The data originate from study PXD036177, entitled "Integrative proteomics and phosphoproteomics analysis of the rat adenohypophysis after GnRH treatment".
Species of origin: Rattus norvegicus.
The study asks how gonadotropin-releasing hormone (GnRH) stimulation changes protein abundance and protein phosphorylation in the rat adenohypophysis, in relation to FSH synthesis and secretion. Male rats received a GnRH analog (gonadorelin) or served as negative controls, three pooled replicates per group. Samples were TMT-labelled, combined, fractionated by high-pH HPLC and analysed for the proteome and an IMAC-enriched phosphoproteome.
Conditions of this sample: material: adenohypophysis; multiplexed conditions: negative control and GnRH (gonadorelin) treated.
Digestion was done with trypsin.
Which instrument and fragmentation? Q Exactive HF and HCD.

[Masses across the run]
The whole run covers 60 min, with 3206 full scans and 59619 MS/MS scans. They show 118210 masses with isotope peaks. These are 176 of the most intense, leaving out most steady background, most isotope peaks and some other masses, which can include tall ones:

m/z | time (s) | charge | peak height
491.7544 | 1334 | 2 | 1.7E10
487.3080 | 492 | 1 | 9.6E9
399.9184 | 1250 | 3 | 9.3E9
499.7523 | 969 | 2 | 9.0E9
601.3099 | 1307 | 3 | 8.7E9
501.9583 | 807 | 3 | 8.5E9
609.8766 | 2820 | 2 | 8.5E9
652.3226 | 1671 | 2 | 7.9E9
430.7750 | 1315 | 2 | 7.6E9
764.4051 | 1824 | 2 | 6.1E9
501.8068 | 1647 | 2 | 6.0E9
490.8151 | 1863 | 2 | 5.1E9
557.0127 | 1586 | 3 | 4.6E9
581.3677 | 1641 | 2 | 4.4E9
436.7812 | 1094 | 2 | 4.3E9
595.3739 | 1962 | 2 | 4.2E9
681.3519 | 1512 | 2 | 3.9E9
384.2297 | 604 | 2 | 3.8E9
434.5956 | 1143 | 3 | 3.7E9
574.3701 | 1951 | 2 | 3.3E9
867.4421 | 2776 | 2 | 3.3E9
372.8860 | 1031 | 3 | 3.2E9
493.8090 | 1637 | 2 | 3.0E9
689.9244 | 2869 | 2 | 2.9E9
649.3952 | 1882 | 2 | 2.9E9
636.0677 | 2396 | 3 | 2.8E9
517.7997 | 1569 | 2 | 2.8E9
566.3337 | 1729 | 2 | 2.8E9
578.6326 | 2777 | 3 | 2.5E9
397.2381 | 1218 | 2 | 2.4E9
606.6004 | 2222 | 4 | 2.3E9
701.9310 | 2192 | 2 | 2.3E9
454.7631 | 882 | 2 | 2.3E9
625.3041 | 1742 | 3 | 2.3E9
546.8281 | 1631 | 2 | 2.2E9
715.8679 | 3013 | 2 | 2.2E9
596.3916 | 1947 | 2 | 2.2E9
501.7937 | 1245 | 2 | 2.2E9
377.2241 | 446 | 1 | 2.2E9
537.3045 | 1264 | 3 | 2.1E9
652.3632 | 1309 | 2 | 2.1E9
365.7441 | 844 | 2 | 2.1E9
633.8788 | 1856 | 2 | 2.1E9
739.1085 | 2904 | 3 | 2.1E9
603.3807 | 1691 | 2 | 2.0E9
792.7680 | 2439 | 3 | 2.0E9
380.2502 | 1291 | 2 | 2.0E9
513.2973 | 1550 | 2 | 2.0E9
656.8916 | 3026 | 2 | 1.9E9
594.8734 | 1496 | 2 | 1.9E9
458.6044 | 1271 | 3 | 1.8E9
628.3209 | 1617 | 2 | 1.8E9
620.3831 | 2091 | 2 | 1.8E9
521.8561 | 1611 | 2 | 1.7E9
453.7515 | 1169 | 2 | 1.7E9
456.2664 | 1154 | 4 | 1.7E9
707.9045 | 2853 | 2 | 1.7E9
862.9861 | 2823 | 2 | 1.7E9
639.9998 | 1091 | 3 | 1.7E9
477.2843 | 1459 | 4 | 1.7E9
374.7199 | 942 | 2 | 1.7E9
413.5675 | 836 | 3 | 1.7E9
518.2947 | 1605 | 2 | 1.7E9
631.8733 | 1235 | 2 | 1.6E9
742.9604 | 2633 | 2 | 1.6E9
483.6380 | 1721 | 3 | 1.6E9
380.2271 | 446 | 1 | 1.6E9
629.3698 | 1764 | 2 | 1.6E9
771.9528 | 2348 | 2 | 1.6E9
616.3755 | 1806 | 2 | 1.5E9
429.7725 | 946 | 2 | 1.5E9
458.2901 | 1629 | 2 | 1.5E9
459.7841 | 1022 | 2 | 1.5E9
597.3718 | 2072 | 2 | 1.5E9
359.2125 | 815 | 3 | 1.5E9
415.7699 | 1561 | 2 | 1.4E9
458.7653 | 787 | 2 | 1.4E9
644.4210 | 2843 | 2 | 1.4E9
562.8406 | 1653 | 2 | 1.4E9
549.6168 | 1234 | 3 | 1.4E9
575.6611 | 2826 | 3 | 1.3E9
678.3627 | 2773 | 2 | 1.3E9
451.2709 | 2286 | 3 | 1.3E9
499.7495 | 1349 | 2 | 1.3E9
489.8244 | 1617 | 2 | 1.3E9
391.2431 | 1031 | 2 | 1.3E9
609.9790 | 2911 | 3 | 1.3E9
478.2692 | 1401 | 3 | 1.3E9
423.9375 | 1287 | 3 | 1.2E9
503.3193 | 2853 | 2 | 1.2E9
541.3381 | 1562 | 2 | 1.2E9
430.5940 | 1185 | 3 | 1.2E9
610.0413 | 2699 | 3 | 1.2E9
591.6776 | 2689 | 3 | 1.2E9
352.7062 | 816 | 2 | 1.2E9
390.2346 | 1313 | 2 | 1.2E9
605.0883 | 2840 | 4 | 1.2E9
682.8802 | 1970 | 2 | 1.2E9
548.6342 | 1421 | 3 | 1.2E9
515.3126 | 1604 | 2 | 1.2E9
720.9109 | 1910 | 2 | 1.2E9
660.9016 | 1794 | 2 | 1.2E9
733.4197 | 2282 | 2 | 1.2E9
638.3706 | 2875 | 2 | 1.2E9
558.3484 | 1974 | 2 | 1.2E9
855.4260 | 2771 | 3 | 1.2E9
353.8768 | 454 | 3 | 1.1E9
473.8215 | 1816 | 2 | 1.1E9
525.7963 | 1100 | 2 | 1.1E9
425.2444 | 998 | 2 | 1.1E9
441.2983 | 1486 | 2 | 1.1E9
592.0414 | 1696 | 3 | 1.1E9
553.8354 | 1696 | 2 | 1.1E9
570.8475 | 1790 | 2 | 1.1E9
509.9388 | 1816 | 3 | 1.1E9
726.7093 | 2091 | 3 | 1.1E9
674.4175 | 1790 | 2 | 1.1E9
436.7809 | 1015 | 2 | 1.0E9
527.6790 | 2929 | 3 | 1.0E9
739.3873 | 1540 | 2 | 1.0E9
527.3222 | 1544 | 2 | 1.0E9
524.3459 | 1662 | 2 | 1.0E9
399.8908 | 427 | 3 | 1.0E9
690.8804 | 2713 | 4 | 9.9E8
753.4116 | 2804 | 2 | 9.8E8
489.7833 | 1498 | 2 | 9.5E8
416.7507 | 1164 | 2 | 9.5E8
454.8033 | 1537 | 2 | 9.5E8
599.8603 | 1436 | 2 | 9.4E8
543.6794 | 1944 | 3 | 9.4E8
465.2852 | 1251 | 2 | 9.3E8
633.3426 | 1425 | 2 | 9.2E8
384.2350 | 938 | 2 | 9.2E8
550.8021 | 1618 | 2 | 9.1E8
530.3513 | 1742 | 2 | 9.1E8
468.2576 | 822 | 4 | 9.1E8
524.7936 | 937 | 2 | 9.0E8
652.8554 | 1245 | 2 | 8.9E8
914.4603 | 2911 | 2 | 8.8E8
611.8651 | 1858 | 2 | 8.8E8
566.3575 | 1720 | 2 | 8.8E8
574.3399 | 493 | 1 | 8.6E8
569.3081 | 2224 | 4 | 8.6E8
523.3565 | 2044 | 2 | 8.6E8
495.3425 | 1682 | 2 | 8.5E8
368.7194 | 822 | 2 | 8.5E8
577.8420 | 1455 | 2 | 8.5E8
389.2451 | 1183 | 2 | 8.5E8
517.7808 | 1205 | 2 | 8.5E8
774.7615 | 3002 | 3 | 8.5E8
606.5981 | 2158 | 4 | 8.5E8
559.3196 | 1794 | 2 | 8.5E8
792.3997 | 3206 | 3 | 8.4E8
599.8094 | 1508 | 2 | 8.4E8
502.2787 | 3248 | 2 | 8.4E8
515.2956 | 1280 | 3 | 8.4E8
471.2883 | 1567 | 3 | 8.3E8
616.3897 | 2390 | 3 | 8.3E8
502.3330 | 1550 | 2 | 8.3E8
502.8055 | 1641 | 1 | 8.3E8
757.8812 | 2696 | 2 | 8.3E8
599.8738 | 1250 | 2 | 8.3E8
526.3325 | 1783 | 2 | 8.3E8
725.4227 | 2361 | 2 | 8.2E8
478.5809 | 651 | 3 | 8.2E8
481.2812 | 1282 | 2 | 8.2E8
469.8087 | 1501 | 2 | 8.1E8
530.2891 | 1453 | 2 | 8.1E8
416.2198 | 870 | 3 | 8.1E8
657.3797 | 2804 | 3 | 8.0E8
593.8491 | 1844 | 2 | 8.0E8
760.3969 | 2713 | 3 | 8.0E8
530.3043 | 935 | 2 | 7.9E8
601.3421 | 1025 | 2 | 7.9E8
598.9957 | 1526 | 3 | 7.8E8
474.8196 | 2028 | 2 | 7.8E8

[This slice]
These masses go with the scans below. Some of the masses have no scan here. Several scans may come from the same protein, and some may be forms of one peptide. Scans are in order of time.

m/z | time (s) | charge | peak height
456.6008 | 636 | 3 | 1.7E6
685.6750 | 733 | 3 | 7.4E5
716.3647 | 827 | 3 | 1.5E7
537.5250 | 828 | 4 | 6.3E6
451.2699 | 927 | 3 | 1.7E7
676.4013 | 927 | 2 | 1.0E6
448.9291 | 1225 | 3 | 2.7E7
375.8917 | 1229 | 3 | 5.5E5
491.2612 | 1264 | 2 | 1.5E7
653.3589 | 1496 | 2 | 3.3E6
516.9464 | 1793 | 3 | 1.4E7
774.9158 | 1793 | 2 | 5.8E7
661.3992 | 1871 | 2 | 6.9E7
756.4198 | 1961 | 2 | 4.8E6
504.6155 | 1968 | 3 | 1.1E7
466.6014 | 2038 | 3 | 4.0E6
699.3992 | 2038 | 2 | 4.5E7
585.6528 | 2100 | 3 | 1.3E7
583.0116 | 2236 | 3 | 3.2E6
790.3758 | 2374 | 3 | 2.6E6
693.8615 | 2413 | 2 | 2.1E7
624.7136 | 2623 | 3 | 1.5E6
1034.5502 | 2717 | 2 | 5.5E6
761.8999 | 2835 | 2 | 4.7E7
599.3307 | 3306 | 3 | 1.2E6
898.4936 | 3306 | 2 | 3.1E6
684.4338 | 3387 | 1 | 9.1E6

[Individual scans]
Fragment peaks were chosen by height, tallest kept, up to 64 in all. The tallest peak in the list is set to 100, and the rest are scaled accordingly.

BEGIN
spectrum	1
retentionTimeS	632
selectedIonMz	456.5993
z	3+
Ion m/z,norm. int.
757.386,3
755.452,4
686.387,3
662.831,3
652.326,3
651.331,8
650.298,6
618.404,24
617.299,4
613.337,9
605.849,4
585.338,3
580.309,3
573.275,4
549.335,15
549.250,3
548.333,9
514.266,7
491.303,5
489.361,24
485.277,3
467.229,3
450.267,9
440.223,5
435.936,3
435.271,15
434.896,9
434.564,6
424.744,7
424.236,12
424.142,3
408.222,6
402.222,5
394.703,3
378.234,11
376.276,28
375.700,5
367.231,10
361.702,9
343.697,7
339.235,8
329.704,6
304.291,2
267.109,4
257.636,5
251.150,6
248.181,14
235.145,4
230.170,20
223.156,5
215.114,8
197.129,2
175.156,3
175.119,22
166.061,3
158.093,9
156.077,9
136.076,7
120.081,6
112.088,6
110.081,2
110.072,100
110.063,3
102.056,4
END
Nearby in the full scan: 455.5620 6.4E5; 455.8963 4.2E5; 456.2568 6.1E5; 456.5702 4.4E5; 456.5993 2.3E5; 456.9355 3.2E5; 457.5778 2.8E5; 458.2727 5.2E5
Fragment annotation: 376.276 = y1, 489.361 = y2, 618.404 = y3, 378.234 = y4++, 367.231 = b1, 514.266 = b2, 257.636 = b2++, 613.337 = b3, 375.700 = b4++, 440.223 = b5++, 450.267 = b2-CH4SO, 549.335 = b3-CH4SO, 339.235 = a1, 585.338 = a3, 435.271 = precursor-CH4SO+++, 267.109 = internal-HE, 102.056 = immonium E, 110.072 = immonium H, 230.170 = intact tag
Likeliest peptide: [TMT6plex]-HM[Oxidation]VHEIK[TMT6plex] (confidence 90%)

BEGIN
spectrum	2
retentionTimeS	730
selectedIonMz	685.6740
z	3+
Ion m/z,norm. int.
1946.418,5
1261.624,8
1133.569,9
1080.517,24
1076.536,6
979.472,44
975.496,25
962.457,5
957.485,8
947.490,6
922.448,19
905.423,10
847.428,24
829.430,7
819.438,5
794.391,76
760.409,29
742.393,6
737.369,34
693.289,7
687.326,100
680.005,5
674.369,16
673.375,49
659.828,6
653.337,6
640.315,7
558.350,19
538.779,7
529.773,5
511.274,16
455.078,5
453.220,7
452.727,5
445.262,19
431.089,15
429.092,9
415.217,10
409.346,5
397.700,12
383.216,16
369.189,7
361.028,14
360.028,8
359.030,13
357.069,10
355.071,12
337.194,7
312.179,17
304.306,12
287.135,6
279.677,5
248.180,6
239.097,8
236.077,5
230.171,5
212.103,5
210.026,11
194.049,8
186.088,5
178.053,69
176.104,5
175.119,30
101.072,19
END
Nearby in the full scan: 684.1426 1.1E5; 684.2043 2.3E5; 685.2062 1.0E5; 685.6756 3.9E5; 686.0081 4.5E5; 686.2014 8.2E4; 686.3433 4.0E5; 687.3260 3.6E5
Fragment annotation: 175.119 = y1, 312.179 = y2, 383.216 = y3, 511.274 = y4, 640.315 = y5, 737.369 = y6, 369.189 = y6++, 794.391 = y7, 397.700 = y7++, 922.448 = y8, 979.472 = y9, 1080.517 = y10, 445.262 = b2, 558.350 = b3, 673.375 = b4, 760.409 = b5, 847.428 = b6, 975.496 = b7, 1076.536 = b8, 1133.569 = b9, 1261.624 = b10, 905.423 = y8-NH3, 452.727 = y8-H2O++, 453.220 = y8-NH3++, 962.457 = y9-NH3, 742.393 = b5-H2O, 829.430 = b6-H2O, 957.485 = b7-H2O, 819.438 = a6, 680.005 = precursor-NH3+++, 186.088 = internal-GQ, 287.135 = internal-QTG, 101.072 = immonium Q, 230.171 = intact tag
Likeliest peptide: [TMT6plex]-SQLDSSQTGQGPEQAHR (confidence 99%)

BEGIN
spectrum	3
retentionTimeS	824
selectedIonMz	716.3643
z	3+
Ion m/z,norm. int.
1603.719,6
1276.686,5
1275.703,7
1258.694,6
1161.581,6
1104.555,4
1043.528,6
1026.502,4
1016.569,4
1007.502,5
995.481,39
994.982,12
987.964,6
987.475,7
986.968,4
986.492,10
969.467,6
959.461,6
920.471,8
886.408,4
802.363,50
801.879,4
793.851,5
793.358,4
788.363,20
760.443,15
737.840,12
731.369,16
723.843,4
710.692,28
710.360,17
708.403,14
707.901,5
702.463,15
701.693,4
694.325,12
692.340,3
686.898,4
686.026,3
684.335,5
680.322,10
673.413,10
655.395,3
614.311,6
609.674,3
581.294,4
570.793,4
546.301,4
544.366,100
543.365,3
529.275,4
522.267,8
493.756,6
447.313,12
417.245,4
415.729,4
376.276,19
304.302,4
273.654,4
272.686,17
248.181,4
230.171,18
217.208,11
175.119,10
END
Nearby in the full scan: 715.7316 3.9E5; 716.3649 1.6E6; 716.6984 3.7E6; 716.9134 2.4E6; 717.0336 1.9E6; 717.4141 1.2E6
Fragment annotation: 376.276 = y1, 447.313 = y2, 544.366 = y3, 272.686 = y3++, 673.413 = y4, 760.443 = y5, 920.471 = y6, 1007.502 = y7, 1104.555 = y8, 1161.581 = y9, 581.294 = y9++, 546.301 = b2, 273.654 = b2++, 493.756 = b6++, 1043.528 = b7, 522.267 = b7++, 570.793 = b8++, 614.311 = b9++, 694.325 = b10++, 737.840 = b11++, 1603.719 = b12, 802.363 = b12++, 886.408 = b14++, 655.395 = y4-H2O, 529.275 = b2-NH3, 1026.502 = b7-NH3, 793.358 = b12-H2O++, 793.851 = b12-NH3++, 710.360 = precursor-H2O+++, 710.692 = precursor-NH3+++, 230.171 = intact tag
Likeliest peptide: [TMT6plex]-C[Carbamidomethyl]RPNTQGPSC[Carbamidomethyl]SEPAK[TMT6plex] (confidence 99%)

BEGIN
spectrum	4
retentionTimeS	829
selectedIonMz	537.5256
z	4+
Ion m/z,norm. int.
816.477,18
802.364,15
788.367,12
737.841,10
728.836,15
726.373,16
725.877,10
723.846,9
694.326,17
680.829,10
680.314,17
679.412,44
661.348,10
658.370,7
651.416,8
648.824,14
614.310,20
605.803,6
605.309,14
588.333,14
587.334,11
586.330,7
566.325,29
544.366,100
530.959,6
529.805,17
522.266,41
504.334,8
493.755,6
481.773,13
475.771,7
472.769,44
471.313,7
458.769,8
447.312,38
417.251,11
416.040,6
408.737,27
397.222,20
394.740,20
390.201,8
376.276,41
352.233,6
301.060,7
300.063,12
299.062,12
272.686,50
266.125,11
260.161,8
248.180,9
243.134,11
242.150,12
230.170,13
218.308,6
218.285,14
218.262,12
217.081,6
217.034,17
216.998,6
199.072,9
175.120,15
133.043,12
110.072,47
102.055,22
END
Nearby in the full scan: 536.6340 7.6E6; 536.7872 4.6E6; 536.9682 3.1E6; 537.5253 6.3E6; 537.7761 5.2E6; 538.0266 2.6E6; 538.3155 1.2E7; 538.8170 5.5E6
The same neutral mass as scan 3, in a different charge state and at about the same time. Shared peaks include that scan's b9++, b10++, b11++, b12++, y1, y2, y3 and y3++.
Fragment annotation: 376.276 = y1, 447.312 = y2, 544.366 = y3, 272.686 = y3++, 390.201 = b1, 493.755 = b6++, 522.266 = b7++, 614.310 = b9++, 694.326 = b10++, 737.841 = b11++, 802.364 = b12++, 605.309 = b9-H2O++, 728.836 = b11-H2O++, 102.055 = immonium E, 133.043 = immonium C(cam), 230.170 = intact tag
Likeliest peptide: [TMT6plex]-C[Carbamidomethyl]RPNTQGPSC[Carbamidomethyl]SEPAK[TMT6plex] (confidence 99%)

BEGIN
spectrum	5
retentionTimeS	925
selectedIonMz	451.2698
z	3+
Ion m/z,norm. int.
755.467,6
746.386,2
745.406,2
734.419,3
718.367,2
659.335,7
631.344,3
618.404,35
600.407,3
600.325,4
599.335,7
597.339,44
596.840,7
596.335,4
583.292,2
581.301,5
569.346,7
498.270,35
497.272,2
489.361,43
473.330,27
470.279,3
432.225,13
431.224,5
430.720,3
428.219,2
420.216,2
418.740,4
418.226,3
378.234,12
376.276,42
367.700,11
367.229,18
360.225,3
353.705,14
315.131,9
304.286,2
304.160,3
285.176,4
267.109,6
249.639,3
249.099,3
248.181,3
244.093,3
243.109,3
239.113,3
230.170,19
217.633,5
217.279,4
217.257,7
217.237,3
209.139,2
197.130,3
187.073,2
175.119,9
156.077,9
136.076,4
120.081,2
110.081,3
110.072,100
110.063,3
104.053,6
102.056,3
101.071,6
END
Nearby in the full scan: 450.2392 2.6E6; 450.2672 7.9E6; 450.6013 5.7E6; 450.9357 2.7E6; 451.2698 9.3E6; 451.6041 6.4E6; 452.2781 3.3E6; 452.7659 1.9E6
Relative to scan 1, the neutral mass is about 15.99 Da lighter. Shared peaks include scan 1's b1, y1, y2, y3 and y4++. Shifted by that mass, divided by the ion's charge: scan 1's b2 to 498.270, b2++ to 249.639, b3 to 597.339, b4++ to 367.700, b5++ to 432.225.
Fragment annotation: 376.276 = y1, 489.361 = y2, 618.404 = y3, 755.467 = y4, 378.234 = y4++, 367.229 = b1, 498.270 = b2, 249.639 = b2++, 597.339 = b3, 367.700 = b4++, 432.225 = b5++, 470.279 = a2, 569.346 = a3, 239.113 = internal-HE-CO, 249.099 = internal-HE-H2O, 267.109 = internal-HE, 102.056 = immonium E, 104.053 = immonium M, 110.072 = immonium H, 230.170 = intact tag
Likeliest peptide: [TMT6plex]-HMVHEIK[TMT6plex] (confidence 99%)

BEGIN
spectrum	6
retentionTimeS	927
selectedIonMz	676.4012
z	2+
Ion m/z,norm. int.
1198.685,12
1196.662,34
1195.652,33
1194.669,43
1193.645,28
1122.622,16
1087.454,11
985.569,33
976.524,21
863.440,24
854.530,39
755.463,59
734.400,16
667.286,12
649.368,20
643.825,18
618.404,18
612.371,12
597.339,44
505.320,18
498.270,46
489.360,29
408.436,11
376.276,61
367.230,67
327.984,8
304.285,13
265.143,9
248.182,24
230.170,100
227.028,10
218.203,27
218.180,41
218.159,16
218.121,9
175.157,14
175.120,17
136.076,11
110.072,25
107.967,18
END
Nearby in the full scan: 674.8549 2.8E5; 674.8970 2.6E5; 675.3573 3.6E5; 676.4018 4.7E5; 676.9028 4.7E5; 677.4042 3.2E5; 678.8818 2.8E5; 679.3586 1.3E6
The same neutral mass as scan 5, in a different charge state and at about the same time. Shared peaks include scan 5's b1, b2, b3, y1, y2, y3 and y4.
Fragment annotation: 376.276 = y1, 489.360 = y2, 618.404 = y3, 755.463 = y4, 854.530 = y5, 985.569 = y6, 367.230 = b1, 498.270 = b2, 597.339 = b3, 734.400 = b4, 863.440 = b5, 976.524 = b6, 110.072 = immonium H, 230.170 = intact tag
Likeliest peptide: [TMT6plex]-HMVHEIK[TMT6plex] (confidence 99%)

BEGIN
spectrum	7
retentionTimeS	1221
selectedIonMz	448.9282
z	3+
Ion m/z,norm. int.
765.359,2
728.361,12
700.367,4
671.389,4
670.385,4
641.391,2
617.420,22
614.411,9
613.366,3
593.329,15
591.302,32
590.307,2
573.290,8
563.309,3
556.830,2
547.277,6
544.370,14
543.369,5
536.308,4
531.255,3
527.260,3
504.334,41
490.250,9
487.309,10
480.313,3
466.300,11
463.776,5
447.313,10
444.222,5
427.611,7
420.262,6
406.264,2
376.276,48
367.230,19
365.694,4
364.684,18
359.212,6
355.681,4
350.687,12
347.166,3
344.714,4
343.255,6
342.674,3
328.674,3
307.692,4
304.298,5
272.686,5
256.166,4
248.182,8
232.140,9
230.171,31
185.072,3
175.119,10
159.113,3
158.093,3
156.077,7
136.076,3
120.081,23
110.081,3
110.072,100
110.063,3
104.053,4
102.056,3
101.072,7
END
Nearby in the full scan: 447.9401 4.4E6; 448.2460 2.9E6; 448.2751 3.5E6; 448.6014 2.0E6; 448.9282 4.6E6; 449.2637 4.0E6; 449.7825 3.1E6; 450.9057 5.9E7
Fragment annotation: 376.276 = y1, 504.334 = y2, 617.420 = y3, 359.212 = b1, 490.250 = b2, 591.302 = b3, 728.361 = b4, 364.684 = b4++, 487.309 = y2-NH3, 573.290 = b3-H2O, 355.681 = b4-H2O++, 563.309 = a3, 700.367 = a4, 101.072 = immonium Q, 102.056 = immonium E, 104.053 = immonium M, 110.072 = immonium H, 230.171 = intact tag
Likeliest peptide: [TMT6plex]-EMTHLQK[TMT6plex] (confidence 99%)

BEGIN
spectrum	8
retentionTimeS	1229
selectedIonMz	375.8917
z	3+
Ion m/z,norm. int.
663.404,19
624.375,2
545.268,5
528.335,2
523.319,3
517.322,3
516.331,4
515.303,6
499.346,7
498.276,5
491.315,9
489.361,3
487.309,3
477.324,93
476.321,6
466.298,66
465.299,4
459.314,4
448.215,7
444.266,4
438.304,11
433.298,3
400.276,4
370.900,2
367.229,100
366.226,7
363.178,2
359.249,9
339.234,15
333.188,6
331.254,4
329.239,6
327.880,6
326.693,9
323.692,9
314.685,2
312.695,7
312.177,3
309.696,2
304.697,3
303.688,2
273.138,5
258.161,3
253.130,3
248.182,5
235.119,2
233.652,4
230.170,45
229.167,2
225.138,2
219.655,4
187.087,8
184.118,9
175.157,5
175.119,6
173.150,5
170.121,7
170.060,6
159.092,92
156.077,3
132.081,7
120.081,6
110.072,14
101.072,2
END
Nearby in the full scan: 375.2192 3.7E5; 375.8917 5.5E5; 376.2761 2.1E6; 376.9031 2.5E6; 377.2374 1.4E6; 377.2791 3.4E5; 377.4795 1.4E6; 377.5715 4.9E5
Fragment annotation: 175.119 = y1, 312.177 = y2, 498.276 = y4, 444.266 = b2, 515.303 = b3, 333.188 = y6-NH3++, 487.309 = a3, 110.072 = immonium H, 230.170 = intact tag
Likeliest peptide: [TMT6plex]-DVALSVHR (confidence 85%); alternatively [TMT6plex]-VDALSVHR (confidence 5%)

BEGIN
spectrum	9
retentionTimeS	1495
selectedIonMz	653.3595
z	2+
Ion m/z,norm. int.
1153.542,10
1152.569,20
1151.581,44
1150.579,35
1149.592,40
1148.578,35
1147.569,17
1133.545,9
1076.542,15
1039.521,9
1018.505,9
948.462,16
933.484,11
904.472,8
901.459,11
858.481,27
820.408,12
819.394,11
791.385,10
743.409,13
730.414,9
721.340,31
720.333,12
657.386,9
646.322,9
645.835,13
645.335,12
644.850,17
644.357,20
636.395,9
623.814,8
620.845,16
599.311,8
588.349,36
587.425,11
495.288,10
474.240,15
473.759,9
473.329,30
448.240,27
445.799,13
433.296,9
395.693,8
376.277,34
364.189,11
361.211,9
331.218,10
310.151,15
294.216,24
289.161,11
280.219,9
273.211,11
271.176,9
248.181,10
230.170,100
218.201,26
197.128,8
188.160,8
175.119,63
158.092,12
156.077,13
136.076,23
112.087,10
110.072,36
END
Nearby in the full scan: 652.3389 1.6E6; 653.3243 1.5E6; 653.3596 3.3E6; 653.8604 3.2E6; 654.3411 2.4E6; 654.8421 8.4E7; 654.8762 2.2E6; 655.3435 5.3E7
Fragment annotation: 175.119 = y1, 730.414 = y7, 858.481 = y8, 448.240 = b1, 791.385 = b4, 904.472 = b5, 1018.505 = b7, 158.092 = y1-NH3, 271.176 = y2-NH3, 644.357 = precursor-H2O++, 644.850 = precursor-NH3++, 112.087 = immonium R-NH3, 230.170 = intact tag
Likeliest peptide: [TMT6plex]-W[Dioxidation]QSQLGGLR (confidence 90%)

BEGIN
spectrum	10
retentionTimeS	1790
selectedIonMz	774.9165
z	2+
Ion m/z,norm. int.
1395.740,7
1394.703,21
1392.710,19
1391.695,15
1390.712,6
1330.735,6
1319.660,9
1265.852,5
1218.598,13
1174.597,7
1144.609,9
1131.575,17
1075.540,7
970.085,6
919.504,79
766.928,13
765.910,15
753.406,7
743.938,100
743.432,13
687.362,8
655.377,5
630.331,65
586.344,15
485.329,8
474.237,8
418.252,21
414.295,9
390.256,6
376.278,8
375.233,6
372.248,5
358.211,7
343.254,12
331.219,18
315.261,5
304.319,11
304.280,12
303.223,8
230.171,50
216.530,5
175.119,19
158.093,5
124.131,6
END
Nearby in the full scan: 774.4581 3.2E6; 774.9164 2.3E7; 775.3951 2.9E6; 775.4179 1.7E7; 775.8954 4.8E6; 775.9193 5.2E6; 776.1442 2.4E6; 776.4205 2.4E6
Fragment annotation: 175.119 = y1, 375.233 = y3, 919.504 = y8, 1131.575 = y10, 1218.598 = y11, 331.219 = b1, 418.252 = b2, 630.331 = b4, 687.362 = b5, 1075.540 = b8, 1174.597 = b9, 158.093 = y1-NH3, 358.211 = y3-NH3, 303.223 = a1, 390.256 = a2, 765.910 = precursor-H2O++, 230.171 = intact tag
Likeliest peptide: [TMT6plex]-TSPDGPYQVSLR (confidence 99%)

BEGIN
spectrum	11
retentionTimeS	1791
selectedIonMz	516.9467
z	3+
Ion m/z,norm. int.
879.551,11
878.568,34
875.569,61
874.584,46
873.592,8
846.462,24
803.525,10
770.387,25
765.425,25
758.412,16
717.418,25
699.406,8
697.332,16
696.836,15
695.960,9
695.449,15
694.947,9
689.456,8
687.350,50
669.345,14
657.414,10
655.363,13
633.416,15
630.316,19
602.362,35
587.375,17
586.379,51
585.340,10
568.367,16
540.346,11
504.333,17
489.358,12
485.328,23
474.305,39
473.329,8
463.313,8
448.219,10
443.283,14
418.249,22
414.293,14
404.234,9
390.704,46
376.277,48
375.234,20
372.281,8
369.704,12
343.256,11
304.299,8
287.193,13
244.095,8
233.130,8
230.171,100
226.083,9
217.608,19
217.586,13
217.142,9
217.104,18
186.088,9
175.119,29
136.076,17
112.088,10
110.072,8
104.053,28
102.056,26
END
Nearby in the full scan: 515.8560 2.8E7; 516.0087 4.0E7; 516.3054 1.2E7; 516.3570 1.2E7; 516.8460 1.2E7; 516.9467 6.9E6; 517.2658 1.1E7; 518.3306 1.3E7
The same neutral mass as scan 10, at another charge and at about the same time. The peaks in common include scan 10's b2, b5, y1 and y3.
Fragment annotation: 175.119 = y1, 375.234 = y3, 474.305 = y4, 602.362 = y5, 765.425 = y6, 418.249 = b2, 687.350 = b5, 585.340 = y5-NH3, 669.345 = b5-H2O, 112.088 = immonium R-NH3, 136.076 = immonium Y, 230.171 = intact tag
Likeliest peptide: [TMT6plex]-TSPDGPYQVSLR (confidence 99%)

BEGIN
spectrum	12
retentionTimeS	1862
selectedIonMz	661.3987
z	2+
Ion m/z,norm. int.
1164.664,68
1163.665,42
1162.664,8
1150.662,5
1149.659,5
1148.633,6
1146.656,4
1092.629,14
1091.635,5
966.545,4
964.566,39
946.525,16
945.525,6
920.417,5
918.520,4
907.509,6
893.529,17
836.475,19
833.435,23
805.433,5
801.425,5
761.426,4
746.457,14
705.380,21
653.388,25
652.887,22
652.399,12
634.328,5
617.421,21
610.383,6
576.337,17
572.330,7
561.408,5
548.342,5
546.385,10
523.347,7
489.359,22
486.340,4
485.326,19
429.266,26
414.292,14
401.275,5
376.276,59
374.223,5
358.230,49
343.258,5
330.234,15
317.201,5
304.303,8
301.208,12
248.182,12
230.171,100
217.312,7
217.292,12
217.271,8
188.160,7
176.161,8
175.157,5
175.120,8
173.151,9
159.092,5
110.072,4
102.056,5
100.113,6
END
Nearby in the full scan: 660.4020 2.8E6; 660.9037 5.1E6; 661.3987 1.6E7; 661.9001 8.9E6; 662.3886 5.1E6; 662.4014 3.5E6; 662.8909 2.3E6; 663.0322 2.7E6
Fragment annotation: 376.276 = y1, 489.359 = y2, 617.421 = y3, 746.457 = y4, 893.529 = y5, 964.566 = y6, 358.230 = b1, 429.266 = b2, 576.337 = b3, 705.380 = b4, 833.435 = b5, 946.525 = b6, 330.234 = a1, 401.275 = a2, 548.342 = a3, 918.520 = a6, 652.399 = precursor-H2O++, 652.887 = precursor-NH3++, 102.056 = immonium E, 230.171 = intact tag, 653.388 = precursor-NH3++ isotope
Likeliest peptide: [TMT6plex]-QAFEQIK[TMT6plex] (confidence 99%)

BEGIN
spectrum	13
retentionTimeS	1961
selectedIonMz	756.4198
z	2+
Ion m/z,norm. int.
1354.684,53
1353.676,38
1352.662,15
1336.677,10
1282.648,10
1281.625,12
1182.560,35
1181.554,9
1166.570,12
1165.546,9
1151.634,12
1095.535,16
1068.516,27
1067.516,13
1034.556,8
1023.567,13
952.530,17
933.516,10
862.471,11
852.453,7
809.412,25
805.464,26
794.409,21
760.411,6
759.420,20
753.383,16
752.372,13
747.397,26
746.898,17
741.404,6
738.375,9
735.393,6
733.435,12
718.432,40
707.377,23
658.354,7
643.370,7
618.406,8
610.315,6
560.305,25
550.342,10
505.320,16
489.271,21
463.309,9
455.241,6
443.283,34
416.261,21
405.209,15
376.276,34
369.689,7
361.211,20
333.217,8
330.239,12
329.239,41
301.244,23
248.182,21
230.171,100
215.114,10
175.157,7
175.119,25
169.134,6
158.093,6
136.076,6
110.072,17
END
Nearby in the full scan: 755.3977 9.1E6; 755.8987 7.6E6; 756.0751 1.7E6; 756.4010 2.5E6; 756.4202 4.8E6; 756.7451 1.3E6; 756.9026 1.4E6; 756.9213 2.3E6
Fragment annotation: 376.276 = y1, 463.309 = y2, 550.342 = y3, 718.432 = y5, 805.464 = y6, 952.530 = y7, 1023.567 = y8, 1151.634 = y9, 361.211 = b1, 489.271 = b2, 560.305 = b3, 707.377 = b4, 794.409 = b5, 333.217 = a1, 230.171 = intact tag
Likeliest peptide: [TMT6plex]-MQAFSPASSK[TMT6plex] (confidence 99%)

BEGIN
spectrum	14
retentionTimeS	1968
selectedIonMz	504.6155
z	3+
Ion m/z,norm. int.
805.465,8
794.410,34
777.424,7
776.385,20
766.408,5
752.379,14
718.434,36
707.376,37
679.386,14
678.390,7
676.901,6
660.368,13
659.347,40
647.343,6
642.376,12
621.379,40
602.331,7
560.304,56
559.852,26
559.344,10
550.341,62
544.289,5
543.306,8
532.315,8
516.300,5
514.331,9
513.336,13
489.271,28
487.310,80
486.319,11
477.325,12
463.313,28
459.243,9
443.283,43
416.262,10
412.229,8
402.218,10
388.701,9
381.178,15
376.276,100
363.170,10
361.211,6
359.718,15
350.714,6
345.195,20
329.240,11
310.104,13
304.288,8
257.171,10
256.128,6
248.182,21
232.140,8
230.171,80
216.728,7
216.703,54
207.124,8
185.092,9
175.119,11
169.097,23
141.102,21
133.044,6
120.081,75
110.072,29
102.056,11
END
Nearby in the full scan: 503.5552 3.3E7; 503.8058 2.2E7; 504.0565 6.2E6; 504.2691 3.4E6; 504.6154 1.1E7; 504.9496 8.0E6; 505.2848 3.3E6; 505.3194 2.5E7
Same neutral mass as scan 13, at another charge and at about the same time. Shared peaks include scan 13's b3, b4, b5, y1, y2, y3, y5 and y6.
Fragment annotation: 376.276 = y1, 463.313 = y2, 550.341 = y3, 621.379 = y4, 718.434 = y5, 359.718 = y5++, 805.465 = y6, 361.211 = b1, 489.271 = b2, 560.304 = b3, 707.376 = b4, 794.410 = b5, 350.714 = y5-H2O++, 532.315 = a3, 679.386 = a4, 141.102 = internal-PA-CO, 169.097 = internal-PA, 185.092 = internal-SP, 256.128 = internal-SPA, 120.081 = immonium F, 230.171 = intact tag
Likeliest peptide: [TMT6plex]-MQAFSPASSK[TMT6plex] (confidence 99%)

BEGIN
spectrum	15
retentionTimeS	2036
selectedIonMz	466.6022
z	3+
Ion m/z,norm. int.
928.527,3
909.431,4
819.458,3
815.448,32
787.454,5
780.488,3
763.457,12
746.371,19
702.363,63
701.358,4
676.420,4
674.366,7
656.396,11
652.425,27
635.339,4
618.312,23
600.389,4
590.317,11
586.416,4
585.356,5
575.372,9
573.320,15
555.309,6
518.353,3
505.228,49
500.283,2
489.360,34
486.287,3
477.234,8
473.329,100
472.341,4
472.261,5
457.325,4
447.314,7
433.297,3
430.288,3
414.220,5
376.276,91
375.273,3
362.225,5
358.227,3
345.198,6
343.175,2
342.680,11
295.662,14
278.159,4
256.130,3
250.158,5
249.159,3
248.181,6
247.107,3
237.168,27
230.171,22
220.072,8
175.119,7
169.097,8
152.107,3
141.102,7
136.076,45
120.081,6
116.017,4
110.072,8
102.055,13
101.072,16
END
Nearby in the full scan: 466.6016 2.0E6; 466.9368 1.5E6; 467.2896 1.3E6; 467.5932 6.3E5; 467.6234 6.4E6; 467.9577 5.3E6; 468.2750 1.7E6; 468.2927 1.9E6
Fragment annotation: 376.276 = y1, 489.360 = y2, 652.425 = y3, 780.488 = y4, 345.198 = b1, 505.228 = b2, 618.312 = b3, 746.371 = b4, 909.431 = b5, 763.457 = y4-NH3, 477.234 = a2, 590.317 = a3, 101.072 = immonium Q, 136.076 = immonium Y, 230.171 = intact tag
Likeliest peptide: [TMT6plex]-DC[Carbamidomethyl]IQYIK[TMT6plex] (confidence 99%)

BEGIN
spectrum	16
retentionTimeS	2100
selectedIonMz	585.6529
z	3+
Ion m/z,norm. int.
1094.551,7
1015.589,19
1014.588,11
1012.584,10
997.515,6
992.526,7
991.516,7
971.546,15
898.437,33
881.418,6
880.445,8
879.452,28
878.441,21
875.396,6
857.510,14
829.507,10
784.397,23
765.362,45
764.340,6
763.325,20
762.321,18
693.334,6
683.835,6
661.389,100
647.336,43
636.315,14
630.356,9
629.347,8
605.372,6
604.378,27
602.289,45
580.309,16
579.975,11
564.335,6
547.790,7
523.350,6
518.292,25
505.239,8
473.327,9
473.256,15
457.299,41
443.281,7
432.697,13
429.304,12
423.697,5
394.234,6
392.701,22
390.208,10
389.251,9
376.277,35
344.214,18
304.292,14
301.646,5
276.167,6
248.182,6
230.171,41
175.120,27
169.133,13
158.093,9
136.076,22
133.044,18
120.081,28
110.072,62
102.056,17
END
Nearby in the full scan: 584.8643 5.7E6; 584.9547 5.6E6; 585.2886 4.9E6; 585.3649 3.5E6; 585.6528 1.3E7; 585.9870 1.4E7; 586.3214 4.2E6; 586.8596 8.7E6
Fragment annotation: 175.120 = y1, 276.167 = y2, 389.251 = y3, 518.292 = y4, 647.336 = y5, 784.397 = y6, 392.701 = y6++, 898.437 = y7, 997.515 = y8, 1094.551 = y9, 547.790 = y9++, 344.214 = b1, 457.299 = b2, 661.389 = b4, 857.510 = b6, 971.546 = b7, 158.093 = y1-NH3, 881.418 = y7-NH3, 429.304 = a2, 579.975 = precursor-NH3+++, 102.056 = immonium E, 110.072 = immonium H, 120.081 = immonium F, 230.171 = intact tag, 580.309 = precursor-NH3+++ isotope
Likeliest peptide: [TMT6plex]-NLFGPVNHEELTR (confidence 99%)

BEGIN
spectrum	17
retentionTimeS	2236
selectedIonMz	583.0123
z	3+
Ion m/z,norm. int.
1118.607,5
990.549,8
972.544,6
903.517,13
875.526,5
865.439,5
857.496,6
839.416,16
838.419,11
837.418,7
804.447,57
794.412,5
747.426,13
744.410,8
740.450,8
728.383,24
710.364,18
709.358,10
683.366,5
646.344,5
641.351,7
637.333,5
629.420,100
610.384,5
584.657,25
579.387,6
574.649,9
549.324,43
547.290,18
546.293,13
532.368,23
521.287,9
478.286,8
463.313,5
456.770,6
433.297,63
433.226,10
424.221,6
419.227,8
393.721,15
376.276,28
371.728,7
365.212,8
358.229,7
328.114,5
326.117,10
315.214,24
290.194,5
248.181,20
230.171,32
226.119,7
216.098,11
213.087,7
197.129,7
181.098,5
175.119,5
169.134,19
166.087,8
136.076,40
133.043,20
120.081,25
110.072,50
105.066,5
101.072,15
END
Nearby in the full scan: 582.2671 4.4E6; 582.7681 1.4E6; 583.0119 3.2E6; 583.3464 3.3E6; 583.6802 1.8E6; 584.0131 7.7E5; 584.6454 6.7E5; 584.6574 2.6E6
Fragment annotation: 376.276 = y1, 433.297 = y2, 532.368 = y3, 629.420 = y4, 315.214 = y4++, 478.286 = b2, 549.324 = b3, 747.426 = b5, 804.447 = b6, 903.517 = b7, 990.549 = b8, 1118.607 = b9, 740.450 = y5-NH3, 972.544 = b8-H2O, 875.526 = a7, 169.134 = internal-PV-CO, 197.129 = internal-PV, 216.098 = internal-SQ, 226.119 = internal-QP, 101.072 = immonium Q, 120.081 = immonium F, 230.171 = intact tag
Likeliest peptide: [TMT6plex]-FTAPTGVSQPVGK[TMT6plex] (confidence 99%)

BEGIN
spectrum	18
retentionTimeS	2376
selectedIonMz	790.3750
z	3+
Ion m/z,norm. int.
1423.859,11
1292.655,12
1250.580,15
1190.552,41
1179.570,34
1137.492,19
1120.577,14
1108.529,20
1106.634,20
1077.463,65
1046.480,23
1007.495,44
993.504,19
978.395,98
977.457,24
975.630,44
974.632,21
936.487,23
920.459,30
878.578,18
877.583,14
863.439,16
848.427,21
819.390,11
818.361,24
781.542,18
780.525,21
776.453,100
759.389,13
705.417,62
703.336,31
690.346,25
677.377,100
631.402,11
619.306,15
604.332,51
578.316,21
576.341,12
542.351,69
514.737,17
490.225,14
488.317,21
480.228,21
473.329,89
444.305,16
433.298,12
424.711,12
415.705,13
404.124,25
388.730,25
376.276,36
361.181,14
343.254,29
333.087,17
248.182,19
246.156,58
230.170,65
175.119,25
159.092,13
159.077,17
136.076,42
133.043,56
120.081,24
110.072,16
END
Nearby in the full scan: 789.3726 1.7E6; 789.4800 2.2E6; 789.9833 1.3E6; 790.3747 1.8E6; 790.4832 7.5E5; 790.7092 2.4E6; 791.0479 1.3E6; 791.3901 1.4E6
Fragment annotation: 175.119 = y1, 246.156 = y2, 361.181 = y3, 490.225 = y4, 703.336 = y6, 818.361 = y7, 978.395 = y8, 1077.463 = y9, 1190.552 = y10, 542.351 = b3, 705.417 = b4, 776.453 = b5, 936.487 = b6, 993.504 = b7, 1108.529 = b8, 1179.570 = b9, 1292.655 = b10, 333.087 = internal-C[Carbamidomethyl]GN[Deamidated], 404.124 = internal-AC[Carbamidomethyl]GN[Deamidated], 133.043 = immonium C(cam), 136.076 = immonium Y, 230.170 = intact tag
Likeliest peptide: [TMT6plex]-ALQYAC[Carbamidomethyl]GN[Deamidated]ALVC[Carbamidomethyl]DNVEDAR (confidence 98%)

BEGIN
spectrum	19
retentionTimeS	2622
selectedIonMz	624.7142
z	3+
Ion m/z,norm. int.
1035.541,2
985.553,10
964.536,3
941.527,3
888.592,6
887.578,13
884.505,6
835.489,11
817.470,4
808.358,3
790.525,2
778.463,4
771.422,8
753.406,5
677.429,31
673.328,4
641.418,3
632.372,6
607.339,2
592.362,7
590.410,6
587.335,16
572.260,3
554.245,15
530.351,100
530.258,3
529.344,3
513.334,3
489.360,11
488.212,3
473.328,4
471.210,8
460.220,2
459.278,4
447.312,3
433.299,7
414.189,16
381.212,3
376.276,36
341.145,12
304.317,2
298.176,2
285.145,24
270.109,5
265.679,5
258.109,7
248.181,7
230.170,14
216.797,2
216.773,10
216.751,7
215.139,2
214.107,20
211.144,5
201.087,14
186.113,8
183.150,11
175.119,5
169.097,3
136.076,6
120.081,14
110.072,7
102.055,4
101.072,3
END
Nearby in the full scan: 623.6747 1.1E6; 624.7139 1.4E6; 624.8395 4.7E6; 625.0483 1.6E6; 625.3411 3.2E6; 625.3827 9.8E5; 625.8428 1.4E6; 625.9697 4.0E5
Fragment annotation: 376.276 = y1, 489.360 = y2, 590.410 = y3, 790.525 = y5, 887.578 = y6, 459.278 = b2, 587.335 = b3, 771.422 = b5, 884.505 = b6, 985.553 = b7, 753.406 = b5-H2O, 298.176 = internal-PSL, 101.072 = immonium Q, 230.170 = intact tag
Likeliest peptide: [TMT6plex]-TQQPSLTPLSTIK[TMT6plex] (confidence 99%)

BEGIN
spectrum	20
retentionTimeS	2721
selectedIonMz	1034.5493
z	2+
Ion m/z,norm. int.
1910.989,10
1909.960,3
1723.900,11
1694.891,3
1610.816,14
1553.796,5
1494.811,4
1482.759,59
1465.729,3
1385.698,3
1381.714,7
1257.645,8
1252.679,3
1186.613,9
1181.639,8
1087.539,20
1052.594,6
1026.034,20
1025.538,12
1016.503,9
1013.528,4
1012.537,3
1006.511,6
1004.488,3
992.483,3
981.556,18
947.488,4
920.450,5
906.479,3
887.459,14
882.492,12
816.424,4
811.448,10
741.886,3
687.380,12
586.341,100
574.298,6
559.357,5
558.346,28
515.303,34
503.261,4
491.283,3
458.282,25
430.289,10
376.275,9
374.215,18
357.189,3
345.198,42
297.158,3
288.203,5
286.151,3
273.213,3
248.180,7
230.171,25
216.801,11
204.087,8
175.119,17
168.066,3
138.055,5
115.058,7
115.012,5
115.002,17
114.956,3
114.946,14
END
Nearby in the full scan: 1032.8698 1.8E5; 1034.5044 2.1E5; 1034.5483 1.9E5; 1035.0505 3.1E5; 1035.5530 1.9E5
Fragment annotation: 175.119 = y1, 374.215 = y3, 503.261 = y4, 574.298 = y5, 687.380 = y6, 816.424 = y7, 887.459 = y8, 1016.503 = y9, 1087.539 = y10, 1186.613 = y11, 1257.645 = y12, 1385.698 = y13, 1482.759 = y14, 741.886 = y14++, 1553.796 = y15, 1610.816 = y16, 1723.900 = y17, 345.198 = b1, 458.282 = b2, 515.303 = b3, 586.341 = b4, 811.448 = b6, 882.492 = b7, 981.556 = b8, 1052.594 = b9, 1181.639 = b10, 1252.679 = b11, 1381.714 = b12, 1494.811 = b13, 1694.891 = b15, 286.151 = y2-NH3, 357.189 = y3-NH3, 1465.729 = y14-NH3, 430.289 = a2, 558.346 = a4, 1025.538 = precursor-H2O++, 1026.034 = precursor-NH3++, 297.158 = internal-APQ, 230.171 = intact tag
Likeliest peptide: [TMT6plex]-DLGAPQAVAEAELAEAQR (confidence 99%)

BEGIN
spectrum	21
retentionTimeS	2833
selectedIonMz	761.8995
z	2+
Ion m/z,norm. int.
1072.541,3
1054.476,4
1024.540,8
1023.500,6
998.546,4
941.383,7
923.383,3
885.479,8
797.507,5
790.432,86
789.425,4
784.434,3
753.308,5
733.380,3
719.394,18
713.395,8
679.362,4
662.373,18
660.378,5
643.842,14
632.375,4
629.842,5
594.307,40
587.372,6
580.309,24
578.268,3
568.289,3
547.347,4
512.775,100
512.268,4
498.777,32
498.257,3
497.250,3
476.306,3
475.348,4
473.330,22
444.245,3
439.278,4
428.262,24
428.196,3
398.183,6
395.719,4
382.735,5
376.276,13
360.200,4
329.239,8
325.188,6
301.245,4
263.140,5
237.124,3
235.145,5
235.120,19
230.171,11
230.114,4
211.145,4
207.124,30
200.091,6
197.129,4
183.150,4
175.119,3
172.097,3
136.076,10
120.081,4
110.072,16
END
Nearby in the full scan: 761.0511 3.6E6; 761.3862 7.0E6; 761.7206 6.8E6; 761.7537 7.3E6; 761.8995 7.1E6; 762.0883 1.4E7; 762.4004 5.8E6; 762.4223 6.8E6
Fragment annotation: 237.124 = y2, 329.239 = b1, 476.306 = b2, 547.347 = b3, 662.373 = b4, 719.394 = b5, 790.432 = b6, 1024.540 = b8, 512.775 = b8++, 594.307 = b9++, 643.842 = b10++, 679.362 = b11++, 301.245 = a1, 207.124 = internal-PH-CO, 235.120 = internal-PH, 235.145 = internal-YV-CO, 263.140 = internal-YV, 398.183 = internal-PHY, 497.250 = internal-PHYV, 568.289 = internal-PHYVA, 110.072 = immonium H, 120.081 = immonium F, 136.076 = immonium Y, 230.171 = intact tag
Likeliest peptide: [TMT6plex]-VFADGAPHYVAF (confidence 99%)

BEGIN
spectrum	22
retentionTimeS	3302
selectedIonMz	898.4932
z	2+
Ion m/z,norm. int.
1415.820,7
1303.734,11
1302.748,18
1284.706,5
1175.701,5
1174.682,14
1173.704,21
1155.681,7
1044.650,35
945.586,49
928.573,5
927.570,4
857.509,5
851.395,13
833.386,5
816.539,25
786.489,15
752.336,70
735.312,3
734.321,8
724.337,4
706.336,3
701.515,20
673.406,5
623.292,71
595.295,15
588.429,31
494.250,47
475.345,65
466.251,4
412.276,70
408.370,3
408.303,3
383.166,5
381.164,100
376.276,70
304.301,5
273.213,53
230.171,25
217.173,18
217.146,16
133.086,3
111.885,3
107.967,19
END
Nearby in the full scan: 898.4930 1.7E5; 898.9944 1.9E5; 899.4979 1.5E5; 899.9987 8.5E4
Fragment annotation: 376.276 = y1, 475.345 = y2, 588.429 = y3, 701.515 = y4, 816.539 = y5, 945.586 = y6, 1044.650 = y7, 1173.704 = y8, 1302.748 = y9, 1415.820 = y10, 381.164 = b1, 494.250 = b2, 623.292 = b3, 752.336 = b4, 851.395 = b5, 927.570 = y6-H2O, 1155.681 = y8-H2O, 734.321 = b4-H2O, 833.386 = b5-H2O, 466.251 = a2, 595.295 = a3, 724.337 = a4, 230.171 = intact tag, 928.573 = y6-H2O isotope
Likeliest peptide: [TMT6plex]-C[Trioxidation]LEEVEDLIVK[TMT6plex] (confidence 90%)

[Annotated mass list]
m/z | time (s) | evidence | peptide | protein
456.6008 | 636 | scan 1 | [TMT6plex]-HM[Oxidation]VHEIK[TMT6plex] | Lama5
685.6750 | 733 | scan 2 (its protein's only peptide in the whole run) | [TMT6plex]-SQLDSSQTGQGPEQAHR | St18 (rests on one peptide)
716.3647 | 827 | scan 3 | [TMT6plex]-C[Carbamidomethyl]RPNTQGPSC[Carbamidomethyl]SEPAK[TMT6plex] | Lama5
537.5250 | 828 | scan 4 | [TMT6plex]-C[Carbamidomethyl]RPNTQGPSC[Carbamidomethyl]SEPAK[TMT6plex] | Lama5
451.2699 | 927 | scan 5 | [TMT6plex]-HMVHEIK[TMT6plex] | Lama5
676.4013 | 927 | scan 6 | [TMT6plex]-HMVHEIK[TMT6plex] | Lama5
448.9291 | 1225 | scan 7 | [TMT6plex]-EMTHLQK[TMT6plex] | Smc1a
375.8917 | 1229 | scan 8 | [TMT6plex]-DVALSVHR | Tmem237
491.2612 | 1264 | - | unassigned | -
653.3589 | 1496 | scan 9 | [TMT6plex]-W[Dioxidation]QSQLGGLR | Lama5
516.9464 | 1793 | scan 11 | [TMT6plex]-TSPDGPYQVSLR | Lama5
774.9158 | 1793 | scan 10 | [TMT6plex]-TSPDGPYQVSLR | Lama5
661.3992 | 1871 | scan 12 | [TMT6plex]-QAFEQIK[TMT6plex] | Smc1a
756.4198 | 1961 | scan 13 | [TMT6plex]-MQAFSPASSK[TMT6plex] | Lama5
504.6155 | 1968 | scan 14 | [TMT6plex]-MQAFSPASSK[TMT6plex] | Lama5
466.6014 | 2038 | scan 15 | [TMT6plex]-DC[Carbamidomethyl]IQYIK[TMT6plex] | Smc1a
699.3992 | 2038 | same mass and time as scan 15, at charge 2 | [TMT6plex]-DC[Carbamidomethyl]IQYIK[TMT6plex] | Smc1a
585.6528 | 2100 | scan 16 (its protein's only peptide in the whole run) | [TMT6plex]-NLFGPVNHEELTR | Cdkn1b (rests on one peptide)
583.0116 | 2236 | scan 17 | [TMT6plex]-FTAPTGVSQPVGK[TMT6plex] | Tmem237
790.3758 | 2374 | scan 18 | [TMT6plex]-ALQYAC[Carbamidomethyl]GN[Deamidated]ALVC[Carbamidomethyl]DNVEDAR | Smc1a
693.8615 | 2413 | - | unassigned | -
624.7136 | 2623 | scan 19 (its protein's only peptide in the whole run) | [TMT6plex]-TQQPSLTPLSTIK[TMT6plex] | Egr1 (rests on one peptide)
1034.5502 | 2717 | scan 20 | [TMT6plex]-DLGAPQAVAEAELAEAQR | Lama5
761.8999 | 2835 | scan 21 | [TMT6plex]-VFADGAPHYVAF | Lama5
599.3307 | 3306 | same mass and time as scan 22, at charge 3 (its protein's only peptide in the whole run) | [TMT6plex]-C[Trioxidation]LEEVEDLIVK[TMT6plex] | Abat (rests on one peptide)
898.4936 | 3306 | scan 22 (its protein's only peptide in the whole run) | [TMT6plex]-C[Trioxidation]LEEVEDLIVK[TMT6plex] | Abat (rests on one peptide)
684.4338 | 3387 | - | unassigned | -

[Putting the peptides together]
- Scans 1, 3, 4, 5, 6, 9, 10, 11, 13, 14, 20 and 21: 7 peptides of Laminin subunit alpha-5 (Lama5, F1MAN8). These scans cover residues 854-868, 2328-2345, 2470-2479, 2658-2666, 2849-2855, 3166-3177 and 3195-3206 of its 3713 residues.
- Scans 7, 12, 15 and 18: 4 peptides of Structural maintenance of chromosomes protein 1A (Smc1a, Q9Z1M9). These scans cover residues 555-561, 608-626, 904-910 and 1057-1063 of its 1233 residues.
- Scans 8 and 17: 2 peptides of Transmembrane protein 237 (Tmem237, A0ABK0L348). These scans cover residues 167-179 and 217-224 of its 406 residues.